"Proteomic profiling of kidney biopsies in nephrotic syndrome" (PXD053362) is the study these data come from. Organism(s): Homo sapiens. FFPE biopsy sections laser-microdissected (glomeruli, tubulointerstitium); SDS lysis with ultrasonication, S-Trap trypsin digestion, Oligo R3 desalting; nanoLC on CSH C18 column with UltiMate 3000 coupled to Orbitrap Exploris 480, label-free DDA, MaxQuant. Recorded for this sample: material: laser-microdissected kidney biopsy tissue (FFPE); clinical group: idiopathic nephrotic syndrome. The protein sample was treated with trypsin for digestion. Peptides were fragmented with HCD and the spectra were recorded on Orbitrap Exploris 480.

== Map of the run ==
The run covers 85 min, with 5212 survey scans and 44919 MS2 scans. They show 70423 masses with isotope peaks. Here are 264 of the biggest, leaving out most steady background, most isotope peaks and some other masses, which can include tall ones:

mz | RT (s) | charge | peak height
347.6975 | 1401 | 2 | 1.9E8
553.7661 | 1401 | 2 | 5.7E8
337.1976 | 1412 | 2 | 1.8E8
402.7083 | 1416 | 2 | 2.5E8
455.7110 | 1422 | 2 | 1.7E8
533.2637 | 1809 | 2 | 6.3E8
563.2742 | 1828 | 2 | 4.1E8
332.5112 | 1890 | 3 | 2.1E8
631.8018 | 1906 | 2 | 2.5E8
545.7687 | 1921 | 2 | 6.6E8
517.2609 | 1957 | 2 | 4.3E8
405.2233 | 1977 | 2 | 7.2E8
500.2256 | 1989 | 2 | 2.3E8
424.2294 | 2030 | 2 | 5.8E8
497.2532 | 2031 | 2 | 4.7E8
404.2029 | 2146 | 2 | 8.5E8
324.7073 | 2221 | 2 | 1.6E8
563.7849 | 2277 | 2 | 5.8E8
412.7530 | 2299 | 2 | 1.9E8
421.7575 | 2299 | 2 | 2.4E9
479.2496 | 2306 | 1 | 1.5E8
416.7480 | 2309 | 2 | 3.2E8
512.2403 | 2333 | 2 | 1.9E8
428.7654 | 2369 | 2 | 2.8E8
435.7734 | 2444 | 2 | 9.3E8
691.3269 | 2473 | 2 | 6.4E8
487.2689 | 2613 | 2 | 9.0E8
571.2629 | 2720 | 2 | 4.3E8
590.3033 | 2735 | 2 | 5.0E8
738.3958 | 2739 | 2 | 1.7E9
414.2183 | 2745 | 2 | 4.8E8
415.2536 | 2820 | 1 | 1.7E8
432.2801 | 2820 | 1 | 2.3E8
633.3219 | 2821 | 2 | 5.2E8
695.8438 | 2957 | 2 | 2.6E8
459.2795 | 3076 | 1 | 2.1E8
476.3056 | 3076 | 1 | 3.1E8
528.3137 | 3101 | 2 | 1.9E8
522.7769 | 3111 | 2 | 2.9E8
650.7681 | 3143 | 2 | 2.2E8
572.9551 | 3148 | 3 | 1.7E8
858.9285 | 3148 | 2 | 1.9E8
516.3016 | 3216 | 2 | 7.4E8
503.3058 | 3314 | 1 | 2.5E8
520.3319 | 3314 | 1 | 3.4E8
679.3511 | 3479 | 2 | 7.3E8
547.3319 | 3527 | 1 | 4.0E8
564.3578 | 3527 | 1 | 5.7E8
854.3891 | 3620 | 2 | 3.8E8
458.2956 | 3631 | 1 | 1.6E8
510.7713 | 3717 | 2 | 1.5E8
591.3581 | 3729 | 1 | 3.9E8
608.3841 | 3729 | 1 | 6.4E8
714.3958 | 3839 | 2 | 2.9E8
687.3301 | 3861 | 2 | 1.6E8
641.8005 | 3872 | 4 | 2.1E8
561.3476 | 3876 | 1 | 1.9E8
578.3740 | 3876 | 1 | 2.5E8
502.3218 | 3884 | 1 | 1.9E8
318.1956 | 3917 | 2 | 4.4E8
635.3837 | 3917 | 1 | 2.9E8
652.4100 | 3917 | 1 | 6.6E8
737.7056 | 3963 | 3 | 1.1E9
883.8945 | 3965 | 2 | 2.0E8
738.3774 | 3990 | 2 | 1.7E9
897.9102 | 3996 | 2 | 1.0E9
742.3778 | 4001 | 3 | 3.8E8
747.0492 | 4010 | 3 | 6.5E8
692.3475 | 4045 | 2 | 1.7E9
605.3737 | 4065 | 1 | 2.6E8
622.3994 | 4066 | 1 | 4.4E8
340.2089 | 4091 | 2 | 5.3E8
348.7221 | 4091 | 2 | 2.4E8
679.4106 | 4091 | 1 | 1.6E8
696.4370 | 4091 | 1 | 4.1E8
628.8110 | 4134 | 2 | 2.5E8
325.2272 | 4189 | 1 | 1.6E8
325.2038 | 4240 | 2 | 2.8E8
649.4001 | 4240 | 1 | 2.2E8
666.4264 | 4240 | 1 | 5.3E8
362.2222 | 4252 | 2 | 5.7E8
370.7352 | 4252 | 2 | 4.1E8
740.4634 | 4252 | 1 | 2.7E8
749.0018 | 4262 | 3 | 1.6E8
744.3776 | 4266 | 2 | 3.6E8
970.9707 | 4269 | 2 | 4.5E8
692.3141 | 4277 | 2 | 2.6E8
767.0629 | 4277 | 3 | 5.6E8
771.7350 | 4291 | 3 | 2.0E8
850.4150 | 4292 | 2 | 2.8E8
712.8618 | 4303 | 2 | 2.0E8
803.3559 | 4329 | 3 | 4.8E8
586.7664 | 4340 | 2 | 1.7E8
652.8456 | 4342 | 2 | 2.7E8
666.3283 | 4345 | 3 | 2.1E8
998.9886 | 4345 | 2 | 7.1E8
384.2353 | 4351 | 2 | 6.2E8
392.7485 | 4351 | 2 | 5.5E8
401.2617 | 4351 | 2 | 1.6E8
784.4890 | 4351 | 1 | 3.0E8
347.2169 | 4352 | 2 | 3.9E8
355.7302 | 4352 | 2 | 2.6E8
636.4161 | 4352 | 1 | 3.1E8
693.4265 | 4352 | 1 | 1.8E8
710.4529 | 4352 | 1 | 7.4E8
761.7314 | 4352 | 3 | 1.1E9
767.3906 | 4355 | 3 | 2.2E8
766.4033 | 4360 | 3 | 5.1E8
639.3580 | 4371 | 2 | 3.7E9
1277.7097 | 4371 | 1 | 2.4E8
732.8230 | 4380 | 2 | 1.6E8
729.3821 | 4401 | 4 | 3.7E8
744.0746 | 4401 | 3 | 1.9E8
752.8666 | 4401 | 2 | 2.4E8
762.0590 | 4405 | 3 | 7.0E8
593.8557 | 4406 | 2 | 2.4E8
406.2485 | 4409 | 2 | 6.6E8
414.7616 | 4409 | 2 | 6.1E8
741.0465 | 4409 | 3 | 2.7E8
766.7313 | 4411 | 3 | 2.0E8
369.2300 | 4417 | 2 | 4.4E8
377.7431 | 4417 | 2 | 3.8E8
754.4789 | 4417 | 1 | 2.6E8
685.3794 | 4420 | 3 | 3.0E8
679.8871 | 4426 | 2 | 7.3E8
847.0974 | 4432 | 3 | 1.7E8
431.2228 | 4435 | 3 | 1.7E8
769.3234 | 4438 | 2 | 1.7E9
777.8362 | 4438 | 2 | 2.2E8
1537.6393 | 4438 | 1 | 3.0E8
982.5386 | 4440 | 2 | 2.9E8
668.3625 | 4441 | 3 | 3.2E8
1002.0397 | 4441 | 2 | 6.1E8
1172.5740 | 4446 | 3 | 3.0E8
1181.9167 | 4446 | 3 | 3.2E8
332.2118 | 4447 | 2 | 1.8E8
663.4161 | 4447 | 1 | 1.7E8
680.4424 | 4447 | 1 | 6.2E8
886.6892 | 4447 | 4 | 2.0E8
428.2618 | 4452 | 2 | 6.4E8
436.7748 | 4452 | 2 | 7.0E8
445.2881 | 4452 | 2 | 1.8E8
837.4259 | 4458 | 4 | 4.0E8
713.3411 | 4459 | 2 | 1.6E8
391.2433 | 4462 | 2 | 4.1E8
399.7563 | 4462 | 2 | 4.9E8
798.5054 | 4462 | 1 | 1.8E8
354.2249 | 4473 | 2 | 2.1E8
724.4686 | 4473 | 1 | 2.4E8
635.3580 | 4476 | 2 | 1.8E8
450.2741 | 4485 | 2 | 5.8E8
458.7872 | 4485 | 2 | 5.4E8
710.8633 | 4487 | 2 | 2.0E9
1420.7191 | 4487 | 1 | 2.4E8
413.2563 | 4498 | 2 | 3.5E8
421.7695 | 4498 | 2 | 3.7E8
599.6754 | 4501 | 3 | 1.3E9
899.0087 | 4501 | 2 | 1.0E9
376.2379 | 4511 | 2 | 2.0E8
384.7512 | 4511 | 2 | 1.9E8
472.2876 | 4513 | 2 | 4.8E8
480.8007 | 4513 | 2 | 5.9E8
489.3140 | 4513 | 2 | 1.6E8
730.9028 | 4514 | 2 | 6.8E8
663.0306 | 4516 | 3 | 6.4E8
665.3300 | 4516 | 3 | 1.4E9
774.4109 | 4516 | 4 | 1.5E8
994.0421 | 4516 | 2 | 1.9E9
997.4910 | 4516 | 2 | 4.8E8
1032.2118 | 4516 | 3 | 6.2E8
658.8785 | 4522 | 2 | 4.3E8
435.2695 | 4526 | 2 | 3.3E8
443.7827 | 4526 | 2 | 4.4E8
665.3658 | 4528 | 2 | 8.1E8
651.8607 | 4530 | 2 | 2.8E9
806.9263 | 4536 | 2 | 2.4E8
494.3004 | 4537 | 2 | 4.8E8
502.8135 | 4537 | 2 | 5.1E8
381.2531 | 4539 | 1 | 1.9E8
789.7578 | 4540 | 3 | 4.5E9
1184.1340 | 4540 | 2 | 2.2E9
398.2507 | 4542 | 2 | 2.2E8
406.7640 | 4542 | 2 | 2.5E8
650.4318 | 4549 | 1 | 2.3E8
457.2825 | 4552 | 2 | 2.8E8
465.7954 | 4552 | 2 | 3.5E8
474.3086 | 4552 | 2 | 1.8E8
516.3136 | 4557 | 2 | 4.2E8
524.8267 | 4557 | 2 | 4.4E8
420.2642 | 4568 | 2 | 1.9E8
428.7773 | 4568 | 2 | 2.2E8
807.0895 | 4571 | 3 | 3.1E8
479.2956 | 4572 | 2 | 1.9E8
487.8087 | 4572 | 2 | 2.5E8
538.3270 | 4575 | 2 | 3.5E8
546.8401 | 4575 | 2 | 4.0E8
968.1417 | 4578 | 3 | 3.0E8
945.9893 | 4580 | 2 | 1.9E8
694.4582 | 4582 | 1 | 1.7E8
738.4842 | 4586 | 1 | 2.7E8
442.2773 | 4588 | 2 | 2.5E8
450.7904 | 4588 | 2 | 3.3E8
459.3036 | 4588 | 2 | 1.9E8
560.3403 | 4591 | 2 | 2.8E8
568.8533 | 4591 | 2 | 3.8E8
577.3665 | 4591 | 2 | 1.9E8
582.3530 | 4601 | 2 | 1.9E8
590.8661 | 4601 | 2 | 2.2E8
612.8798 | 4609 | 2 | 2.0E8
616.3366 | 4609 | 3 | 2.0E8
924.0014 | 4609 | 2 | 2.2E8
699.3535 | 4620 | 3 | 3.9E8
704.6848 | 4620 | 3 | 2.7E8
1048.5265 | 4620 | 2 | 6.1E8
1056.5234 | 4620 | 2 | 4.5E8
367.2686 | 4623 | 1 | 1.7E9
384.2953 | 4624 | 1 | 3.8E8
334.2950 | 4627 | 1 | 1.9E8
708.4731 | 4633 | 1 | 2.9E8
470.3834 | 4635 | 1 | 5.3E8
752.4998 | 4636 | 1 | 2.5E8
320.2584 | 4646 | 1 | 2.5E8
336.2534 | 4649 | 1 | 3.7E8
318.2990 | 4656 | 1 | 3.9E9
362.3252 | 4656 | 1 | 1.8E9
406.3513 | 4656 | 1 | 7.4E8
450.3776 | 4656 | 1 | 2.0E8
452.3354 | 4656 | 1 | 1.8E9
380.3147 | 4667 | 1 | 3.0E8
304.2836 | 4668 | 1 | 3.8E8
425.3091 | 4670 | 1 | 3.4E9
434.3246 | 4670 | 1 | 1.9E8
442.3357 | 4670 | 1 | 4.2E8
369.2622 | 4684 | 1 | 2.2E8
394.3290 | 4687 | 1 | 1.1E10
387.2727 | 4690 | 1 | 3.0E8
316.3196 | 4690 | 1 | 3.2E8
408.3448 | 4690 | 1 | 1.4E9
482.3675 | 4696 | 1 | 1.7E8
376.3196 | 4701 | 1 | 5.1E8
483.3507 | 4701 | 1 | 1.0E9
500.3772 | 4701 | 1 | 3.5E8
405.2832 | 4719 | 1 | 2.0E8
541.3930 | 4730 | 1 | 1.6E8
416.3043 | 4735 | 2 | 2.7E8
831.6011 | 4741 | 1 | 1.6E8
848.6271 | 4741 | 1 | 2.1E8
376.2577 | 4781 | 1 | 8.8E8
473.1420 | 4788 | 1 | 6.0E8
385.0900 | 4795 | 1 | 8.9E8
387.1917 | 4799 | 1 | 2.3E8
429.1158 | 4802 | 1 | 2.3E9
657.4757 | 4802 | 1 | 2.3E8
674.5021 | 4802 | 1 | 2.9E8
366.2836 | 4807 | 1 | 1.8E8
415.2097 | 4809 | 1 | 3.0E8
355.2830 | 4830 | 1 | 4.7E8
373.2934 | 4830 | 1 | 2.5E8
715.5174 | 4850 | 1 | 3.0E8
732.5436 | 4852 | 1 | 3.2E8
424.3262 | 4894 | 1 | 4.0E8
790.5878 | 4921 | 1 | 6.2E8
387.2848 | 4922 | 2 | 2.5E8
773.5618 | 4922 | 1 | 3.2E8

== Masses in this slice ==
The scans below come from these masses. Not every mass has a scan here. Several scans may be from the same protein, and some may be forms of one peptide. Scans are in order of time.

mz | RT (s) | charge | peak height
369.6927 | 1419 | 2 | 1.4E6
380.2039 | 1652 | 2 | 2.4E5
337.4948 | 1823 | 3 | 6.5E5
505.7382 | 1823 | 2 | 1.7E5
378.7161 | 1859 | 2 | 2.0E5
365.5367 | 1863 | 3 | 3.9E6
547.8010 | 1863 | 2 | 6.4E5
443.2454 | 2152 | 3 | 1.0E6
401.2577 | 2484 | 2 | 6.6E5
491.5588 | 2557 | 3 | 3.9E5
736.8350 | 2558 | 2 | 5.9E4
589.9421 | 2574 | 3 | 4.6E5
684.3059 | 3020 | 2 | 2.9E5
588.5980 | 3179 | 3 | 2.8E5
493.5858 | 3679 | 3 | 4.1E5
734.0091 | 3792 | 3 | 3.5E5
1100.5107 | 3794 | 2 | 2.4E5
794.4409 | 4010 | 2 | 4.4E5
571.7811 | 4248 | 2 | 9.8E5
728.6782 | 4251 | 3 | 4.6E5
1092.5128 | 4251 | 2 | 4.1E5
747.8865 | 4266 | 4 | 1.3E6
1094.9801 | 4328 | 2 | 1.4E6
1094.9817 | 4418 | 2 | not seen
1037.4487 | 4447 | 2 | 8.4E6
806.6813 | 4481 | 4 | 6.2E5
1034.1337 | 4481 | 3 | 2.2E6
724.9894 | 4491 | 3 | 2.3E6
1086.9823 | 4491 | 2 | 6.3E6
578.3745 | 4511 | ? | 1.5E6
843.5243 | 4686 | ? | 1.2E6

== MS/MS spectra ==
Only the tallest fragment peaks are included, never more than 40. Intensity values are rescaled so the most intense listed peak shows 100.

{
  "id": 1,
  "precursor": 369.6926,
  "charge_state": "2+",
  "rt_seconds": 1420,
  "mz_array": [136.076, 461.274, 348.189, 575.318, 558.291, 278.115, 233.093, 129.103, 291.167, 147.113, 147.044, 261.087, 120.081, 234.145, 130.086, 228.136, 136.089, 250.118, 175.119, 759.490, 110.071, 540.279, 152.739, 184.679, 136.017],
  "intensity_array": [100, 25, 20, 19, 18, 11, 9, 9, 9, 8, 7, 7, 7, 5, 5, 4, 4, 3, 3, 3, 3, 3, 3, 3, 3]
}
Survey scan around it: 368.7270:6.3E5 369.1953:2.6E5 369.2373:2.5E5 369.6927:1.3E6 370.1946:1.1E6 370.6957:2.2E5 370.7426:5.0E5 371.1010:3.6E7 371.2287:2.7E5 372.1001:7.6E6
Marked peaks: 147.113 (y1 +K), 234.145 (y2 +S), 291.167 (y3 +G), 348.189 (y4 +G), 461.274 (y5 +L), 575.318 (y6 +N), 278.115 (b2 +YN), 129.103 (y1-H2O), 130.086 (y1-NH3), 558.291 (y6-NH3), 261.087 (b2-NH3), 250.118 (a2), 228.136 (NL internal), 136.076 (immonium Y)
Best match: YNLGGSK [99%]
Source protein: Keratin, type II cytoskeletal 5 (KRT5, P13647) (or a close relative), a common contaminant

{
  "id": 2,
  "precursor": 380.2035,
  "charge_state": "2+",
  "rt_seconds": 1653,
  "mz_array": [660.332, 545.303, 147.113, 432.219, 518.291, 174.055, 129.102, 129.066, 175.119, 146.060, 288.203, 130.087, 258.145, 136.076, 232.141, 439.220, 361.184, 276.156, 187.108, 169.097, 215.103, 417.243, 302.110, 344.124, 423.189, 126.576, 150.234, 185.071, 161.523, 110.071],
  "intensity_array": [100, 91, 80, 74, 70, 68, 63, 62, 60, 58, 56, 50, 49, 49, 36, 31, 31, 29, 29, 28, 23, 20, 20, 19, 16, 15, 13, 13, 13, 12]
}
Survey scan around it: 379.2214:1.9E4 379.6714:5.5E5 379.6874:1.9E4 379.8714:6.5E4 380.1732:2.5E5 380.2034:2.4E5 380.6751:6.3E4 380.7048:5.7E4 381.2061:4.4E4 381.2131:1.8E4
Marked peaks: 175.119 (y1 +R), 232.141 (y2 +G), 361.184 (y3 +E), 432.219 (y4 +A), 545.303 (y5 +I), 660.332 (y6 +D), 215.103 (b2 +VD), 187.108 (a2)
Best match: VDIAEGR [99%]
Source protein: Eukaryotic translation initiation factor 4H (EIF4H, Q15056)

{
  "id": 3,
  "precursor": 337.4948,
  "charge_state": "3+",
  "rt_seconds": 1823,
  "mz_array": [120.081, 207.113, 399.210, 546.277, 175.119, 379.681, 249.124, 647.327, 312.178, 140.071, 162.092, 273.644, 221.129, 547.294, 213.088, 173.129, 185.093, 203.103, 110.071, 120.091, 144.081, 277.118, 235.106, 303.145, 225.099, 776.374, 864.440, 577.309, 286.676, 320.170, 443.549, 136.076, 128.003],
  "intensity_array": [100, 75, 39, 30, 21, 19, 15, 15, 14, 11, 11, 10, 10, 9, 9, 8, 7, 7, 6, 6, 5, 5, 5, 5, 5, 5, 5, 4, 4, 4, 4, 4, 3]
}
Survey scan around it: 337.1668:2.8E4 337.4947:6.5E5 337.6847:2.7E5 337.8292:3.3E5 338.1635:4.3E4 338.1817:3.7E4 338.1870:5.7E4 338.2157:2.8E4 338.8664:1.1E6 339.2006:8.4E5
Marked peaks: 175.119 (y1 +R), 312.178 (y2 +H), 399.210 (y3 +S), 546.277 (y4 +F), 273.644 (y4++), 647.327 (y5 +T), 776.374 (y6 +E), 235.106 (b2 +SF), 379.681 (y6-H2O++), 207.113 (a2), 221.129 (TF-CO internal), 225.099 (SH internal), 249.124 (TF internal), 277.118 (FE internal), 110.071 (immonium H), 120.081 (immonium F)
Best match: SFETFSHR [99%]
Source protein: Aldehyde dehydrogenase, dimeric NADP-preferring (ALDH3A1, P30838)

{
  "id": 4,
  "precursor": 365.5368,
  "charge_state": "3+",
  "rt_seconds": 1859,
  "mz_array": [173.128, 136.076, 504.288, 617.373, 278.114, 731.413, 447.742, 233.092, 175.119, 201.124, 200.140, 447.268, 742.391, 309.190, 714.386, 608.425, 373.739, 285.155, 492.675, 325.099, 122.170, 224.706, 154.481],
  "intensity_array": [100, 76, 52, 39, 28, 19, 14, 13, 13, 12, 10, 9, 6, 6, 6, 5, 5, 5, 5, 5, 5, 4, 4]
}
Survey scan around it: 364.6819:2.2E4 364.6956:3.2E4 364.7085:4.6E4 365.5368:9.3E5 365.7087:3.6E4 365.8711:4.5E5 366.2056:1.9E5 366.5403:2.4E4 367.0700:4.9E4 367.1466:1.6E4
Marked peaks: 175.119 (y1 +R), 447.268 (y4 +GSK), 504.288 (y5 +G), 617.373 (y6 +L), 309.190 (y6++), 731.413 (y7 +N), 447.742 (y8++ +Y), 201.124 (b2 +SL), 714.386 (y7-NH3), 173.128 (a2), 278.114 (YN internal), 285.155 (NLG internal), 136.076 (immonium Y)
Best match: SLYNLGGSKR [99%]
Source protein: Keratin, type II cytoskeletal 5 (KRT5, P13647) (or a close relative), a common contaminant

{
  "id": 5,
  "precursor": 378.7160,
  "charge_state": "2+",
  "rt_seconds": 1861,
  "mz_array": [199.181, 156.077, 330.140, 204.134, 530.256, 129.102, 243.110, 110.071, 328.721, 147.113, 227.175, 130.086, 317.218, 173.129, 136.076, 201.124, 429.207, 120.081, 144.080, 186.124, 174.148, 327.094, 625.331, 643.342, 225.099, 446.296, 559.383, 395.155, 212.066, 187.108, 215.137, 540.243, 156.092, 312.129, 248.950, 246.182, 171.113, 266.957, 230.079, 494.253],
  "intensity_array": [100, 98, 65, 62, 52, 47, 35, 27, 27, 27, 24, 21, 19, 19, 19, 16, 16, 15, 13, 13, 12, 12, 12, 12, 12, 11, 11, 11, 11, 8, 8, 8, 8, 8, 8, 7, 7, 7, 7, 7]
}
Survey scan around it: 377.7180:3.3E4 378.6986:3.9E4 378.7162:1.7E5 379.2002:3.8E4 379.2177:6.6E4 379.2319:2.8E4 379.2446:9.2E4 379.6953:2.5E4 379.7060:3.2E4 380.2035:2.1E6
Marked peaks: 156.077 (y1 +H), 243.110 (y2 +S), 330.140 (y3 +S), 429.207 (y4 +V), 530.256 (y5 +T), 643.342 (y6 +L), 227.175 (b2 +LL), 225.099 (y2-H2O), 312.129 (y3-H2O), 625.331 (y6-H2O), 199.181 (a2), 173.129 (TV-CO internal), 187.108 (VS internal), 201.124 (TV internal), 215.137 (LT internal), 110.071 (immonium H)
Best match: LLTVSSH [99%]
Source protein: Proactivator polypeptide-like 1 (PSAPL1, Q6NUJ1)

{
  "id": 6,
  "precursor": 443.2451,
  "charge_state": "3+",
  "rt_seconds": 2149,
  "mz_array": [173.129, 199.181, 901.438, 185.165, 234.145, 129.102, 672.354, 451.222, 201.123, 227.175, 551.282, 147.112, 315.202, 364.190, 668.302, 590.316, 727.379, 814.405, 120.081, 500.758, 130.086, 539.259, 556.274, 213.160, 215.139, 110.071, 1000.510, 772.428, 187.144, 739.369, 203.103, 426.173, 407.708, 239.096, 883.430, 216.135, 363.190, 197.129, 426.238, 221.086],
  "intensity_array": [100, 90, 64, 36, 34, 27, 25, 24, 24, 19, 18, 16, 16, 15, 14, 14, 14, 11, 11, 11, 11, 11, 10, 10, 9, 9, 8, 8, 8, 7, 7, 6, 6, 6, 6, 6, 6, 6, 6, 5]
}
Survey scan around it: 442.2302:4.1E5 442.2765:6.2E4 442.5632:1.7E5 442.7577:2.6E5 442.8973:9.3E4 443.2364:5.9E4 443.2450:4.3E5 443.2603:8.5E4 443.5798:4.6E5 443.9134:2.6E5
Compared with scan 5, this peptide measures about 571.30 Da heavier. The peaks in common include that scan's b2. Shifted by that mass: scan 5's y1 to 727.379 (y6 here), y2 to 814.405 (y7 here), y3 to 901.438 (y8 here), y4 to 1000.510 (y9 here).
Marked peaks: 147.112 (y1 +K), 234.145 (y2 +S), 363.190 (y3 +E), 590.316 (y5 +NL), 727.379 (y6 +H), 364.190 (y6++), 814.405 (y7 +S), 407.708 (y7++), 901.438 (y8 +S), 451.222 (y8++), 1000.510 (y9 +V), 500.758 (y9++), 551.282 (y10++ +T), 227.175 (b2 +LL), 129.102 (y1-H2O), 130.086 (y1-NH3), 216.135 (y2-H2O), 883.430 (y8-H2O), 199.181 (a2), 173.129 (TV-CO internal), 187.144 (LT-CO internal), 197.129 (LT-H2O internal), 201.123 (TV internal), 215.139 (LT internal), 426.173 (SSHN internal), 110.071 (immonium H)
Best match: LLTVSSHNLESK [99%]
Source protein: Proactivator polypeptide-like 1 (PSAPL1, Q6NUJ1)

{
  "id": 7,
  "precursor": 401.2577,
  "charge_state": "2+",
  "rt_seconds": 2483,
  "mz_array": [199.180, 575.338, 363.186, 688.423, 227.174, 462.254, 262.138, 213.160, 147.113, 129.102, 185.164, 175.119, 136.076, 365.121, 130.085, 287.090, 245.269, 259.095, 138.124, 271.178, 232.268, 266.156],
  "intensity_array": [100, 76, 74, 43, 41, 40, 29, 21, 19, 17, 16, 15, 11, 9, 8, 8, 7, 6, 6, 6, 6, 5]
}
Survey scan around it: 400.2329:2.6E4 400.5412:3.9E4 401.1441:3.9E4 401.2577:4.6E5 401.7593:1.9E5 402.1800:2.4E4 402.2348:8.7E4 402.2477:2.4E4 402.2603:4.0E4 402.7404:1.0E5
Marked peaks: 147.113 (y1 +K), 262.138 (y2 +D), 363.186 (y3 +T), 462.254 (y4 +V), 575.338 (y5 +L), 688.423 (y6 +L), 227.174 (b2 +IL), 129.102 (y1-H2O), 130.085 (y1-NH3), 199.180 (a2), 185.164 (LV-CO internal), 213.160 (LV internal)
Best match: ILLVTDK [99%]
Source protein: Tumor protein p63-regulated gene 1 protein (TPRG1, Q6ZUI0)

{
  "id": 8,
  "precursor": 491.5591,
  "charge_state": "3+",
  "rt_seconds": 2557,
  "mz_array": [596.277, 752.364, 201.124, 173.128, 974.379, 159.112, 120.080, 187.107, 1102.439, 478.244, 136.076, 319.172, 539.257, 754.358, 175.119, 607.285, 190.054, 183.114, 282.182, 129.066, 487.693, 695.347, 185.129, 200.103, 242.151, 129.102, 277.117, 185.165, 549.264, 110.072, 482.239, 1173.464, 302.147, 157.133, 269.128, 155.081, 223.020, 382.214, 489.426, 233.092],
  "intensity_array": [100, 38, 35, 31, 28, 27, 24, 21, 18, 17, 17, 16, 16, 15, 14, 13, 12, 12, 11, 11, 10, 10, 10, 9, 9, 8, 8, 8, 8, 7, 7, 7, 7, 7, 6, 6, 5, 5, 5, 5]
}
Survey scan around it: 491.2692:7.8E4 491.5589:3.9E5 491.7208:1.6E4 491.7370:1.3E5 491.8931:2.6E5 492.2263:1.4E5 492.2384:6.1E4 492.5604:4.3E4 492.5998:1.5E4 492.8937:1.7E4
Marked peaks: 175.119 (y1 +R), 319.172 (y3 +GS), 482.239 (y4 +Y), 539.257 (y5 +G), 596.277 (y6 +G), 695.347 (y7 +V), 752.364 (y8 +G), 974.379 (y9 +C[Cysteinyl]), 487.693 (y9++), 1102.439 (y11 +GA), 187.107 (b2 +VS), 302.147 (y3-NH3), 282.182 (b3-H2O), 159.112 (a2), 129.066 (AG internal), 157.133 (LA-CO internal), 173.128 (SL-CO internal), 183.114 (SL-H2O internal), 185.129 (LA internal), 200.103 (AGA internal), 201.124 (SL internal), 242.151 (LAG internal), 136.076 (immonium Y)
Best match: VSLAGAC[Cysteinyl]GVGGYGSR [90%]
Source protein: Keratin, type II cytoskeletal 5 (KRT5, P13647) (or a close relative), a common contaminant

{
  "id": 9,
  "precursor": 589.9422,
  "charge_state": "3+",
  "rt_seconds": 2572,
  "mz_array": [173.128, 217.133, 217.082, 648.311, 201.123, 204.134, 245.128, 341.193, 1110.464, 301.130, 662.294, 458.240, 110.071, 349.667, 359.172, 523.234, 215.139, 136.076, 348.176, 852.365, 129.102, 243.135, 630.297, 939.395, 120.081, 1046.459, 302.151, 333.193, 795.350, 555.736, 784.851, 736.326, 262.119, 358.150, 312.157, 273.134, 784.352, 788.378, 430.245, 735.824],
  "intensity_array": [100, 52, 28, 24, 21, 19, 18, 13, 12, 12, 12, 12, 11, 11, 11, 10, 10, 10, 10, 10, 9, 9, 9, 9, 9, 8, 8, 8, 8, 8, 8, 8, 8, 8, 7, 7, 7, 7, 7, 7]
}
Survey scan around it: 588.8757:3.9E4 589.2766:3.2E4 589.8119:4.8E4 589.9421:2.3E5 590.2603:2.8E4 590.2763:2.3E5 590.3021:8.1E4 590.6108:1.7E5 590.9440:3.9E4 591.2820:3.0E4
Marked peaks: 204.134 (y2 +GK), 341.193 (y3 +H), 648.311 (y6 +GSY), 795.350 (y7 +M[Oxidation]), 852.365 (y8 +G), 939.395 (y9 +S), 1110.464 (y11 +GN), 555.736 (y11++), 662.294 (y14++ +GGV), 735.824 (y15++ +F), 784.352 (y16++ +P), 523.234 (y16+++), 201.123 (b2 +SL), 129.102 (y1-H2O), 630.297 (y6-H2O), 1046.459 (y11-CH4SO), 173.128 (a2), 217.133 (PF-CO internal), 245.128 (PF internal), 262.119 (FGG internal), 273.134 (YH-CO internal), 301.130 (YH internal), 302.151 (PFG internal), 358.150 (YHG internal), 359.172 (PFGG internal), 458.240 (PFGGV internal), 110.071 (immonium H), 120.081 (immonium F), 136.076 (immonium Y), 736.326 (y15++ 13C), 784.851 (y16++ 13C)
Best match: SLPFGGVGNSGM[Oxidation]GSYHGK [99%]
Source protein: Aldehyde dehydrogenase, dimeric NADP-preferring (ALDH3A1, P30838)

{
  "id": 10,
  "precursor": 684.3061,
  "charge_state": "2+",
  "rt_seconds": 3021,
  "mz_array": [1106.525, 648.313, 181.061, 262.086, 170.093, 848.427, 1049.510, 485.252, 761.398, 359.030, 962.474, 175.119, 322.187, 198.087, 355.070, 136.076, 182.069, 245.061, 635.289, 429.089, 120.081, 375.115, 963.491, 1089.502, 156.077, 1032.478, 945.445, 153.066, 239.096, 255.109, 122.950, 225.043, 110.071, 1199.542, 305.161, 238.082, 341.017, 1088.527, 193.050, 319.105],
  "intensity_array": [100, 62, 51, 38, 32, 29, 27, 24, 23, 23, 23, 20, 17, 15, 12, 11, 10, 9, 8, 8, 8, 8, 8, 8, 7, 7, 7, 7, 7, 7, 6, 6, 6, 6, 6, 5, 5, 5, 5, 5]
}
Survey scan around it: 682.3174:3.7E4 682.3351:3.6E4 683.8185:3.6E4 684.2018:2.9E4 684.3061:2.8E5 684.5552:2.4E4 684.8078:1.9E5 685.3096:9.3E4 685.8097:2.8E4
Marked peaks: 175.119 (y1 +R), 322.187 (y2 +F), 485.252 (y3 +Y), 648.313 (y4 +Y), 761.398 (y5 +I), 848.427 (y6 +S), 962.474 (y7 +N), 1049.510 (y8 +S), 1106.525 (y9 +G), 262.086 (b2 +NM[Oxidation]), 319.105 (b3 +G), 305.161 (y2-NH3), 945.445 (y7-NH3), 1032.478 (y8-NH3), 1089.502 (y9-NH3), 198.087 (b2-CH4SO), 245.061 (b2-NH3), 255.109 (b3-CH4SO), 120.081 (immonium F), 136.076 (immonium Y)
Best match: NM[Oxidation]GSNSIYYFR [99%]
Source protein: Cystatin-M (CST6, Q15828)

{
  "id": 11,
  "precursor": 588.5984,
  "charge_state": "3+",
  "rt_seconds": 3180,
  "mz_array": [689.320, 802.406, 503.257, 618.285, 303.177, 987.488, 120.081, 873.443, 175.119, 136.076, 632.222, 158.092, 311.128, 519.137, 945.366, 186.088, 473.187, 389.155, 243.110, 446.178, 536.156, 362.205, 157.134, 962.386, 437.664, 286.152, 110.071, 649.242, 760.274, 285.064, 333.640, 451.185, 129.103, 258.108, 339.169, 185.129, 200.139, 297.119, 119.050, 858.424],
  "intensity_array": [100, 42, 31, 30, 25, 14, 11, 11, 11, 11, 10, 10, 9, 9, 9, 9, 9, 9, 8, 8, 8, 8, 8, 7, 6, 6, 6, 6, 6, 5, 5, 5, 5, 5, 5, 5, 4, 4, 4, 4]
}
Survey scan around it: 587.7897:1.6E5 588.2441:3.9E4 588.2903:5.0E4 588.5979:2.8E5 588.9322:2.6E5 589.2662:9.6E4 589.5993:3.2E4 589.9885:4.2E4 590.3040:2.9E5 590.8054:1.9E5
Marked peaks: 175.119 (y1 +R), 303.177 (y2 +Q), 503.257 (y4 +AE), 618.285 (y5 +D), 689.320 (y6 +A), 802.406 (y7 +I), 873.443 (y8 +A), 987.488 (y9 +N), 536.156 (b4), 649.242 (b5 +L), 962.386 (b8 +QNA), 158.092 (y1-NH3), 286.152 (y2-NH3), 519.137 (b4-NH3), 632.222 (b5-NH3), 760.274 (b6-NH3), 945.366 (b8-NH3), 157.134 (AI-CO internal), 185.129 (AI internal), 186.088 (AN internal), 243.110 (QN internal), 258.108 (EQ internal)
Best match: QC[Cysteinyl]ANLQNAIADAEQR [85%]
Source protein: Keratin, type II cytoskeletal 5 (KRT5, P13647) (or a close relative), a common contaminant

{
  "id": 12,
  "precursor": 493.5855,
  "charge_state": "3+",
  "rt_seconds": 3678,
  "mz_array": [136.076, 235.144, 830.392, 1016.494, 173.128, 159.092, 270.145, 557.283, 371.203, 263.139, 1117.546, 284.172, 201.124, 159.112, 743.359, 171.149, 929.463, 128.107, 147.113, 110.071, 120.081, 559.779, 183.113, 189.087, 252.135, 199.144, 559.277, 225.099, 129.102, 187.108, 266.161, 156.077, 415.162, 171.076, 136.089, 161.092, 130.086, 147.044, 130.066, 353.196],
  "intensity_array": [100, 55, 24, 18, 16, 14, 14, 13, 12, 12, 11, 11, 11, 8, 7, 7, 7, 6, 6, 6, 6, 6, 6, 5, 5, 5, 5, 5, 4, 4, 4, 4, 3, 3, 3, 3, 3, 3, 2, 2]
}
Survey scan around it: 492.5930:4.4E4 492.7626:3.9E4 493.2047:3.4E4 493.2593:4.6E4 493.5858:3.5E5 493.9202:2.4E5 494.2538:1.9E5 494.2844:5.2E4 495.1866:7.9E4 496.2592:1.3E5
Marked peaks: 147.113 (y1 +K), 284.172 (y2 +H), 371.203 (y3 +S), 557.283 (y4 +W), 743.359 (y5 +W), 830.392 (y6 +S), 929.463 (y7 +V), 1016.494 (y8 +S), 1117.546 (y9 +T), 559.277 (y9++), 263.139 (b2 +YV), 129.102 (y1-H2O), 130.086 (y1-NH3), 266.161 (y2-H2O), 353.196 (y3-H2O), 235.144 (a2), 159.112 (SV-CO internal), 161.092 (TS-CO internal), 171.076 (TS-H2O internal), 171.149 (VV-CO internal), 173.128 (VT-CO internal), 183.113 (VT-H2O internal), 187.108 (SV internal), 189.087 (TS internal), 199.144 (VV internal), 201.124 (VT internal), 225.099 (SH internal), 110.071 (immonium H), 136.076 (immonium Y), 159.092 (immonium W), 559.779 (y9++ 13C)
Best match: YVVTSVSWWSHK [99%]
Source protein: Eukaryotic translation initiation factor 3 subunit B (EIF3B, P55884)

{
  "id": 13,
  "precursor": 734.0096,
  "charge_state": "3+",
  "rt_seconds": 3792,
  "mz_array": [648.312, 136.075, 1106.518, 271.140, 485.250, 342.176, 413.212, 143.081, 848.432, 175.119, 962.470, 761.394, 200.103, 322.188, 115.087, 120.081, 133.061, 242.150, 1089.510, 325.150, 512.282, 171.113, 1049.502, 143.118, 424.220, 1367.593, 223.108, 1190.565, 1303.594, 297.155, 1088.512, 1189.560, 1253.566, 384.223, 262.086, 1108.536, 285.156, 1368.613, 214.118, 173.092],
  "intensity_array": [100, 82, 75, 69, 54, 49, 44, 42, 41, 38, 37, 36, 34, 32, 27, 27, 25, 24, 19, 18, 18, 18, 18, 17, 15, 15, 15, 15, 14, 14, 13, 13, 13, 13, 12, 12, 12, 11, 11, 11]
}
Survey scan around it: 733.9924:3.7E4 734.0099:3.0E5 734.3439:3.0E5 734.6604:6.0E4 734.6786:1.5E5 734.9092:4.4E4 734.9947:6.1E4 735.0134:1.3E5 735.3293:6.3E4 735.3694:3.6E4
Relative to scan 10, this peptide measures about 832.41 Da heavier. Shared peaks include scan 10's y2, y3, y4, y5, y6, y7, y8 and y9.
Marked peaks: 175.119 (y1 +R), 322.188 (y2 +F), 485.250 (y3 +Y), 648.312 (y4 +Y), 761.394 (y5 +I), 848.432 (y6 +S), 962.470 (y7 +N), 1049.502 (y8 +S), 1106.518 (y9 +G), 1253.566 (y10 +M[Oxidation]), 1367.593 (y11 +N), 143.081 (b2 +AA), 271.140 (b3 +Q), 342.176 (b4 +A), 413.212 (b5 +A), 512.282 (b6 +V), 1088.512 (y9-H2O), 1189.560 (y10-CH4SO), 325.150 (b4-NH3), 115.087 (a2), 143.118 (AV-CO internal), 171.113 (AV internal), 200.103 (AQ internal), 242.150 (AAV internal), 262.086 (NM[Oxidation] internal), 120.081 (immonium F), 136.075 (immonium Y), 1190.565 (y10-CH4SO 13C)
Best match: AAQAAVASYNM[Oxidation]GSNSIYYFR [99%]
Source protein: Cystatin-M (CST6, Q15828)

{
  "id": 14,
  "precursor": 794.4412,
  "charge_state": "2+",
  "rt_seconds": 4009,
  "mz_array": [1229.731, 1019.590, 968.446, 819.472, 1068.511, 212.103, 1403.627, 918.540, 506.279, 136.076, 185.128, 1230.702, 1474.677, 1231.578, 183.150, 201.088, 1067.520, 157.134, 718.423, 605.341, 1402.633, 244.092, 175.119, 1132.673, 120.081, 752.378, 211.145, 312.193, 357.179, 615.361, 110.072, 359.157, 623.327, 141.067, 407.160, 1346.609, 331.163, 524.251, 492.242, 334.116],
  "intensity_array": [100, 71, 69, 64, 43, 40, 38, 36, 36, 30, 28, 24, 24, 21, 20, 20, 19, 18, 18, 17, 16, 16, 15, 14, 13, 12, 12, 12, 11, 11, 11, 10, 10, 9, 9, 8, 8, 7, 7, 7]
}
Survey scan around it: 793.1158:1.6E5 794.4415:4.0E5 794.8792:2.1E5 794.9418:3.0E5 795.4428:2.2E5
Marked peaks: 175.119 (y1 +R), 506.279 (y4 +PAY), 605.341 (y5 +V), 718.423 (y6 +I), 819.472 (y7 +T), 918.540 (y8 +V), 1019.590 (y9 +T), 1132.673 (y10 +I), 1229.731 (y11 +P), 615.361 (y11++), 359.157 (b4), 141.067 (b2-H2O), 212.103 (b3-H2O), 331.163 (a4), 183.150 (PI-CO internal), 201.088 (AE internal), 211.145 (PI internal), 312.193 (PIT internal), 136.076 (immonium Y)
Best match: GTAEPITVTIVPAYR [99%]
Source protein: 2'-5'-oligoadenylate synthase-like protein (OASL, Q15646)
Probably mixed in: IAGDYVSEEVWYR [z=2] - 185.128 (b2), 357.179 (b4), 623.327 (y4), 752.378 (y5), 968.446 (y7), 1067.520 (y8), 1402.633 (y11)

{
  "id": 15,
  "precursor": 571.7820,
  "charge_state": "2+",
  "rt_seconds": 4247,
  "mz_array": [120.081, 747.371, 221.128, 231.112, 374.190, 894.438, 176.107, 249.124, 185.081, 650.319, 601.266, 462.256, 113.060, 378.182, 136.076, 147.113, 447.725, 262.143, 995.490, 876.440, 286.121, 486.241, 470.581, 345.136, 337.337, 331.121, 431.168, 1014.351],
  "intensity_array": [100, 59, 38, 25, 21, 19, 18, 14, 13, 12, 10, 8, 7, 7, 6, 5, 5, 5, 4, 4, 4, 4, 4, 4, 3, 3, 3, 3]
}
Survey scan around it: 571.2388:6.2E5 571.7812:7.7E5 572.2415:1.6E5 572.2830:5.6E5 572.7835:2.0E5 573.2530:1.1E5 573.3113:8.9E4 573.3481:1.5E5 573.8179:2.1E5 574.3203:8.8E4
Marked peaks: 147.113 (y1 +K), 262.143 (y2 +D), 462.256 (y4 +SL), 650.319 (y6 +GM), 747.371 (y7 +P), 374.190 (y7++), 894.438 (y8 +F), 447.725 (y8++), 995.490 (y9 +T), 249.124 (b2 +FT), 876.440 (y8-H2O), 231.112 (b2-H2O), 378.182 (b3-H2O), 221.128 (a2), 286.121 (PGM internal), 486.241 (PGMSL internal), 601.266 (PGMSLD internal), 120.081 (immonium F)
Best match: FTFPGMSLDK [99%]
Source protein: Tumor protein p63-regulated gene 1 protein (TPRG1, Q6ZUI0)

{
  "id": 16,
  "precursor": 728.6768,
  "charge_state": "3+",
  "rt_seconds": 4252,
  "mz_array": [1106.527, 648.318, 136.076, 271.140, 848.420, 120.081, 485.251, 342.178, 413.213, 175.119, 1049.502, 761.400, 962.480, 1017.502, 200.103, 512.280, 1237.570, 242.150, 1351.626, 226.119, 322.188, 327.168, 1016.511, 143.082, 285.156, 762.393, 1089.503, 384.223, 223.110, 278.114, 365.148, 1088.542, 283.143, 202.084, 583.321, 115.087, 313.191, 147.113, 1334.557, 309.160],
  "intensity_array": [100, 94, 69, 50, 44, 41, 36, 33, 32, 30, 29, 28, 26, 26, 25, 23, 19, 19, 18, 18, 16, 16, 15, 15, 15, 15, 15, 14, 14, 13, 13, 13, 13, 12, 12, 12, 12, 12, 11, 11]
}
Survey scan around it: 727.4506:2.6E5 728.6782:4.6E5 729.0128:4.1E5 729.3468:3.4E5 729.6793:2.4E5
Against scan 13, this peptide measures about 16.00 Da lighter. Shared peaks include that scan's y1, y2, y3, y4, y5, y7, y8 and y9. Moved by the same mass: scan 13's y10 to 1237.570.
Marked peaks: 175.119 (y1 +R), 322.188 (y2 +F), 485.251 (y3 +Y), 648.318 (y4 +Y), 761.400 (y5 +I), 962.480 (y7 +NS), 1049.502 (y8 +S), 1106.527 (y9 +G), 1237.570 (y10 +M), 1351.626 (y11 +N), 143.082 (b2 +AA), 271.140 (b3 +Q), 342.178 (b4 +A), 413.213 (b5 +A), 512.280 (b6 +V), 583.321 (b7 +A), 1089.503 (y9-NH3), 115.087 (a2), 200.103 (AQ internal), 202.084 (SN internal), 242.150 (AAV internal), 278.114 (YN internal), 365.148 (SYN internal), 120.081 (immonium F), 136.076 (immonium Y)
Best match: AAQAAVASYNMGSNSIYYFR [99%]
Source protein: Cystatin-M (CST6, Q15828)

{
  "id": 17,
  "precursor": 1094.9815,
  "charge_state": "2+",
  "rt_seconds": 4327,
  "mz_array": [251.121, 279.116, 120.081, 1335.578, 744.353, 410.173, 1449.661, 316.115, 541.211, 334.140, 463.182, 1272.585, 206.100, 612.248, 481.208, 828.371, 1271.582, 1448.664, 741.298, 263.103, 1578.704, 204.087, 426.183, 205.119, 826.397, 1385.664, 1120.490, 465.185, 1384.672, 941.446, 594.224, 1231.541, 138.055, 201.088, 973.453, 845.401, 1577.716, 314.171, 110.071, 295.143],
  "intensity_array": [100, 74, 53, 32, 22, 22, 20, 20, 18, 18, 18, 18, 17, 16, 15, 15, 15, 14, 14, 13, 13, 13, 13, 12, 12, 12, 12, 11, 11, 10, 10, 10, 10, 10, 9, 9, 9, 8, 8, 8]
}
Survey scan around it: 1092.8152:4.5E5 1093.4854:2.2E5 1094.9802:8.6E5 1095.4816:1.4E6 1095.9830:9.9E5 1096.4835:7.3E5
Marked peaks: 205.119 (y2 +SV), 744.353 (y7), 845.401 (y8 +T), 973.453 (y9 +Q), 1120.490 (y10 +M[Oxidation]), 1335.578 (y12 +SQ), 1448.664 (y13 +L), 1577.716 (y14 +E), 279.116 (b2 +MF), 426.183 (b3 +F), 541.211 (b4 +D), 612.248 (b5 +A), 741.298 (b6 +E), 1231.541 (y11-NH3), 1271.582 (y12-CH4SO), 1384.672 (y13-CH4SO), 251.121 (a2), 201.088 (AE internal), 263.103 (FD internal), 295.143 (FF internal), 314.171 (AEL internal), 316.115 (DAE internal), 334.140 (FDA internal), 410.173 (FFD internal), 463.182 (FDAE internal), 481.208 (FFDA internal), 110.071 (immonium H), 120.081 (immonium F), 1272.585 (y12-CH4SO 13C), 1385.664 (y13-CH4SO 13C), 1449.661 (y13 13C)
Best match: MFFDAELSQM[Oxidation]QTHVSDTSV [99%]
Source protein: Keratin, type II cytoskeletal 5 (KRT5, P13647) (or a close relative), a common contaminant

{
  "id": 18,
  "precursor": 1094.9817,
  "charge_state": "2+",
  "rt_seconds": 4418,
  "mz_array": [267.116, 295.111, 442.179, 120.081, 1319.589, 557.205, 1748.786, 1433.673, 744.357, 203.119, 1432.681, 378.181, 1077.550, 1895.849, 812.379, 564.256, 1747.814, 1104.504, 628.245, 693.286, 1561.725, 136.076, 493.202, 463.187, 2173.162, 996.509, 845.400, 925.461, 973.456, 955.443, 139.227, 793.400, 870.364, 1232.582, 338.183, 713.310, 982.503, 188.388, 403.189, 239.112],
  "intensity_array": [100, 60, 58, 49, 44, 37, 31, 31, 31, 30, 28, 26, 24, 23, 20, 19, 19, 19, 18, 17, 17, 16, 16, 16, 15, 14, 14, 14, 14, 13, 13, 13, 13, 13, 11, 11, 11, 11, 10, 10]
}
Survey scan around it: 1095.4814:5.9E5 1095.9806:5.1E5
Same precursor as scan 17, but 2 min later. A modification may sit on another residue here, which would move the fragments between the two sites. The peaks in common include scan 17's y7, y8 and y9.
Marked peaks: 744.357 (y7), 845.400 (y8 +T), 973.456 (y9 +Q), 1104.504 (y10 +M), 1232.582 (y11 +Q), 1319.589 (y12 +S), 1432.681 (y13 +L), 1561.725 (y14 +E), 1747.814 (y16 +DA), 295.111 (b2 +M[Oxidation]F), 442.179 (b3 +F), 557.205 (b4 +D), 628.245 (b5 +A), 870.364 (b7 +EL), 403.189 (y4-H2O), 955.443 (y9-H2O), 378.181 (b3-CH4SO), 693.286 (b6-CH4SO), 267.116 (a2), 239.112 (TH internal), 338.183 (THV internal), 120.081 (immonium F), 1433.673 (y13 13C)
Best match: M[Oxidation]FFDAELSQMQTHVSDTSV [99%]
Source protein: Keratin, type II cytoskeletal 5 (KRT5, P13647) (or a close relative), a common contaminant

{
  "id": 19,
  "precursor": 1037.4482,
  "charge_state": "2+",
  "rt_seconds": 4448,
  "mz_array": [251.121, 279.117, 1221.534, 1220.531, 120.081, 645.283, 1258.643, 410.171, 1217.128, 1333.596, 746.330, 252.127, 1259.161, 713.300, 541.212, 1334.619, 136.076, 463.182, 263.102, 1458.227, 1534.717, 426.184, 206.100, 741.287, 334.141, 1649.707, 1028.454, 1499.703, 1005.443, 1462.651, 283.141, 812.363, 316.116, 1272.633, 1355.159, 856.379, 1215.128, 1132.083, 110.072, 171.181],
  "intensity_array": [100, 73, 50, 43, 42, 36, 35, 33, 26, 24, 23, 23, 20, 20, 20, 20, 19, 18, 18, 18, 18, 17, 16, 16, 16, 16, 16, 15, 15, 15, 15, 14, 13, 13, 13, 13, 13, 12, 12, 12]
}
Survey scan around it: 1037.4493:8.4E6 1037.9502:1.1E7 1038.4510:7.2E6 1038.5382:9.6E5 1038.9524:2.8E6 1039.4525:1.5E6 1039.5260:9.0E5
Compared with scan 17, this peptide measures about 115.07 Da lighter. Recurring here: scan 17's b2, b3, b4 and b6. Moved by the same mass: that scan's y10 to 1005.443 (y9 here), y12 to 1220.531 (y11 here), y13 to 1333.596 (y12 here), y14 to 1462.651 (y13 here).
Marked peaks: 645.283 (y6), 746.330 (y7 +T), 1005.443 (y9 +MQ), 1220.531 (y11 +SQ), 1333.596 (y12 +L), 1462.651 (y13 +E), 279.117 (b2 +MF), 426.184 (b3 +F), 541.212 (b4 +D), 741.287 (b6 +AE), 856.379 (y8-H2O), 251.121 (a2), 713.300 (a6), 1028.454 (precursor-H2O++), 263.102 (FD internal), 316.116 (DAE internal), 334.141 (FDA internal), 410.171 (FFD internal), 463.182 (FDAE internal), 110.072 (immonium H), 120.081 (immonium F), 1221.534 (y11 13C)
Best match: MFFDAELSQMQTHVSDTS [99%]
Source protein: Keratin, type II cytoskeletal 5 (KRT5, P13647) (or a close relative), a common contaminant

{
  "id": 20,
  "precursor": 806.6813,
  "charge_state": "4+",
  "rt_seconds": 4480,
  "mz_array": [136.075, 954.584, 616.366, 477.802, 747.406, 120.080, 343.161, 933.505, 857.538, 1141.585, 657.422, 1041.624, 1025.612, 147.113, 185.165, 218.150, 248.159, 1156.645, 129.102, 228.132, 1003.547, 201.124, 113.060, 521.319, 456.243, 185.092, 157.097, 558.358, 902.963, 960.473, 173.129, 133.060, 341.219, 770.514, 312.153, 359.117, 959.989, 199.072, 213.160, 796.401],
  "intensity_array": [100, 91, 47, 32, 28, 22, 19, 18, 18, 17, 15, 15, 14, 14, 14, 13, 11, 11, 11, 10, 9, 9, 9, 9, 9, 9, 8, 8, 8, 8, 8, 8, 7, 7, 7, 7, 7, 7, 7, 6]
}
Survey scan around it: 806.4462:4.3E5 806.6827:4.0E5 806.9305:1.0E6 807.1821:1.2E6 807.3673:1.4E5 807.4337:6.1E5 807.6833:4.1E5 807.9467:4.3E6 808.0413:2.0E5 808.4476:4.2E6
Marked peaks: 147.113 (y1 +K), 218.150 (y2 +A), 558.358 (y5 +QLV), 657.422 (y6 +V), 770.514 (y7 +L), 857.538 (y8 +S), 954.584 (y9 +P), 477.802 (y9++), 1041.624 (y10 +S), 521.319 (y10++), 796.401 (b15++), 959.989 (b18++ +LVD), 129.102 (y1-H2O), 201.124 (y2-NH3), 157.097 (SP-CO internal), 185.092 (SP internal), 185.165 (LV-CO internal), 213.160 (LV internal), 228.132 (VQ internal), 341.219 (LVQ internal), 136.075 (immonium Y)
Best match: VCSVM[Oxidation]PASITKECIILVDTYSPSLVQLVAK [70%] or VCSVMP[Oxidation]ASITKECIILVDTYSPSLVQLVAK [20%]
Source protein: Proactivator polypeptide-like 1 (PSAPL1, Q6NUJ1)

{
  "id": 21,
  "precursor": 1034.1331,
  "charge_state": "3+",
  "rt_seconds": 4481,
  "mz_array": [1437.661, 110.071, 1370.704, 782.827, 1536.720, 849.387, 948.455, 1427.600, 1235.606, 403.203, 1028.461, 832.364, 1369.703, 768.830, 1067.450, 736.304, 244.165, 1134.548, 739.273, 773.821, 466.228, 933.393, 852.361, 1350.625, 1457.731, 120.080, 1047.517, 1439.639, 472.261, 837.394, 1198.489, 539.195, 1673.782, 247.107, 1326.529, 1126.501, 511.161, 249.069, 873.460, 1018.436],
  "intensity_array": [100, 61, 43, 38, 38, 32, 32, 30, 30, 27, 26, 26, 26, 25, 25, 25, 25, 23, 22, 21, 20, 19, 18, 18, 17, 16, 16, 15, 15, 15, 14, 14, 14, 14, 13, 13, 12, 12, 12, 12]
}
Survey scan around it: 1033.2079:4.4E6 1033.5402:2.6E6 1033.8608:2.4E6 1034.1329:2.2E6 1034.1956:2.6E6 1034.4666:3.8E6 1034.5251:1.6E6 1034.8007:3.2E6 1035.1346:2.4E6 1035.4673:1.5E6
Marked peaks: 403.203 (y3 +NNR), 736.304 (y6 +SMD), 849.387 (y7 +L), 948.455 (y8 +V), 1047.517 (y9 +V), 1134.548 (y10 +S), 1235.606 (y11 +T), 1350.625 (y12 +D), 1437.661 (y13 +S), 1536.720 (y14 +V), 1673.782 (y15 +H), 837.394 (y15++), 539.195 (b4), 739.273 (b6 +AE), 852.361 (b7 +L), 1067.450 (b9 +SQ), 1198.489 (b10 +M), 1326.529 (b11 +Q), 1427.600 (b12 +T), 782.827 (b13++ +H), 832.364 (b14++ +V), 933.393 (b16++ +SD), 1126.501 (b20++), 773.821 (b13-H2O++), 1018.436 (b18-H2O++), 1028.461 (precursor-NH3+++), 110.071 (immonium H), 120.080 (immonium F)
Best match: M[Oxidation]FFD[Dehydrated]AELSQMQTHVSDTSVVLSMDNNR [80%] or M[Oxidation]FFDAE[Dehydrated]LSQMQTHVSDTSVVLSMDNNR [5%]
Source protein: Keratin, type II cytoskeletal 5 (KRT5, P13647) (or a close relative), a common contaminant

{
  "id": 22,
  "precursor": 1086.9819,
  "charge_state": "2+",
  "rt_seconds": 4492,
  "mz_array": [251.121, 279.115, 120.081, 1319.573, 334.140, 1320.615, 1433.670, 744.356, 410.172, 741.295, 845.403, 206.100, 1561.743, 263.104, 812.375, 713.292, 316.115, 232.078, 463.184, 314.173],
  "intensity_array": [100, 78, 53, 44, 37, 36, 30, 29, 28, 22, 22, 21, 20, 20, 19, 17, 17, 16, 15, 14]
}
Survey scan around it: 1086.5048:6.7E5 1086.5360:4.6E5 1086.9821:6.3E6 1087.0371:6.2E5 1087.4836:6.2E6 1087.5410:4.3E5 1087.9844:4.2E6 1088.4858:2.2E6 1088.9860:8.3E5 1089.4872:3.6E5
Compared with scan 17, the neutral mass is about 16.00 Da lighter. Shared peaks include that scan's b2, b6, y7 and y8. Moved by the same mass: that scan's y12 to 1319.573, y14 to 1561.743.
Marked peaks: 744.356 (y7), 845.403 (y8 +T), 1319.573 (y12), 1561.743 (y14 +EL), 279.115 (b2 +MF), 741.295 (b6), 251.121 (a2), 263.104 (FD internal), 314.173 (AEL internal), 316.115 (DAE internal), 334.140 (FDA internal), 410.172 (FFD internal), 463.184 (FDAE internal), 120.081 (immonium F)
Best match: MFFDAELSQMQTHVSDTSV [90%]
Source protein: Keratin, type II cytoskeletal 5 (KRT5, P13647) (or a close relative), a common contaminant

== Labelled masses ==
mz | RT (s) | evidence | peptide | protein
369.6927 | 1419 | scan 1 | YNLGGSK | KRT5 (or a close relative), a contaminant
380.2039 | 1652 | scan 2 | VDIAEGR | EIF4H
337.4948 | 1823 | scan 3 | SFETFSHR | ALDH3A1
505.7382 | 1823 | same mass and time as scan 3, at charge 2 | SFETFSHR | ALDH3A1
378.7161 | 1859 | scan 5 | LLTVSSH | PSAPL1
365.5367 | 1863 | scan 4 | SLYNLGGSKR | KRT5 (or a close relative), a contaminant
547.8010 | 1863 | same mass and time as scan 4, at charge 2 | SLYNLGGSKR | KRT5 (or a close relative), a contaminant
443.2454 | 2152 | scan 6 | LLTVSSHNLESK | PSAPL1
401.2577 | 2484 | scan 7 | ILLVTDK | TPRG1
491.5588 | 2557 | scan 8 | VSLAGAC[Cysteinyl]GVGGYGSR | KRT5 (or a close relative), a contaminant
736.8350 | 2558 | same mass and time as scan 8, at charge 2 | VSLAGAC[Cysteinyl]GVGGYGSR | KRT5 (or a close relative), a contaminant
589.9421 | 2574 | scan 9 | SLPFGGVGNSGM[Oxidation]GSYHGK | ALDH3A1
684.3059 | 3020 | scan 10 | NM[Oxidation]GSNSIYYFR | CST6
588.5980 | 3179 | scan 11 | QC[Cysteinyl]ANLQNAIADAEQR | KRT5 (or a close relative), a contaminant
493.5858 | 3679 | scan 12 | YVVTSVSWWSHK | EIF3B
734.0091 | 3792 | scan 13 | AAQAAVASYNM[Oxidation]GSNSIYYFR | CST6
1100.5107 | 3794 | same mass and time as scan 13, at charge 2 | AAQAAVASYNM[Oxidation]GSNSIYYFR | CST6
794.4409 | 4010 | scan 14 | GTAEPITVTIVPAYR | OASL
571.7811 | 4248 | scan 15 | FTFPGMSLDK | TPRG1
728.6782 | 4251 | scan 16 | AAQAAVASYNMGSNSIYYFR | CST6
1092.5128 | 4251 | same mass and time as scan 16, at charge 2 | AAQAAVASYNMGSNSIYYFR | CST6
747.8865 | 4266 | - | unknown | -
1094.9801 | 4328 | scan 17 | MFFDAELSQM[Oxidation]QTHVSDTSV | KRT5 (or a close relative), a contaminant
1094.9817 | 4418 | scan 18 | M[Oxidation]FFDAELSQMQTHVSDTSV | KRT5 (or a close relative), a contaminant
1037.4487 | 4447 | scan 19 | MFFDAELSQMQTHVSDTS | KRT5 (or a close relative), a contaminant
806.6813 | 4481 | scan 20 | VCSVM[Oxidation]PASITKECIILVDTYSPSLVQLVAK (site uncertain) | PSAPL1
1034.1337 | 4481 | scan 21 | M[Oxidation]FFD[Dehydrated]AELSQMQTHVSDTSVVLSMDNNR (site uncertain) | KRT5 (or a close relative), a contaminant
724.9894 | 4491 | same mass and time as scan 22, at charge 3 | MFFDAELSQMQTHVSDTSV | KRT5 (or a close relative), a contaminant
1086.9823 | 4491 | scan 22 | MFFDAELSQMQTHVSDTSV | KRT5 (or a close relative), a contaminant
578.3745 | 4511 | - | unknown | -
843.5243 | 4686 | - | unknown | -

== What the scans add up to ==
- Scans 1, 4, 8, 11, 17, 18, 19, 21 and 22: 7 peptides of Keratin, type II cytoskeletal 5 (KRT5, P13647), a common contaminant. These scans cover residues 49-73, 305-331 and 406-420 of its 590 residues.
- Scans 3 and 9: 2 peptides of Aldehyde dehydrogenase, dimeric NADP-preferring (ALDH3A1, P30838). These scans cover residues 399-416 and 418-425 of its 453 residues.
- Scans 5, 6 and 20: 3 peptides of Proactivator polypeptide-like 1 (PSAPL1, Q6NUJ1). These scans cover residues 324-353 and 402-413 of its 521 residues.
- Scans 7 and 15: 2 peptides of Tumor protein p63-regulated gene 1 protein (TPRG1, Q6ZUI0). These scans cover residues 112-118 and 151-160 of its 275 residues.
- Scans 10, 13 and 16: 2 peptides of Cystatin-M (CST6, Q15828). These scans cover residues 51-70 of its 149 residues.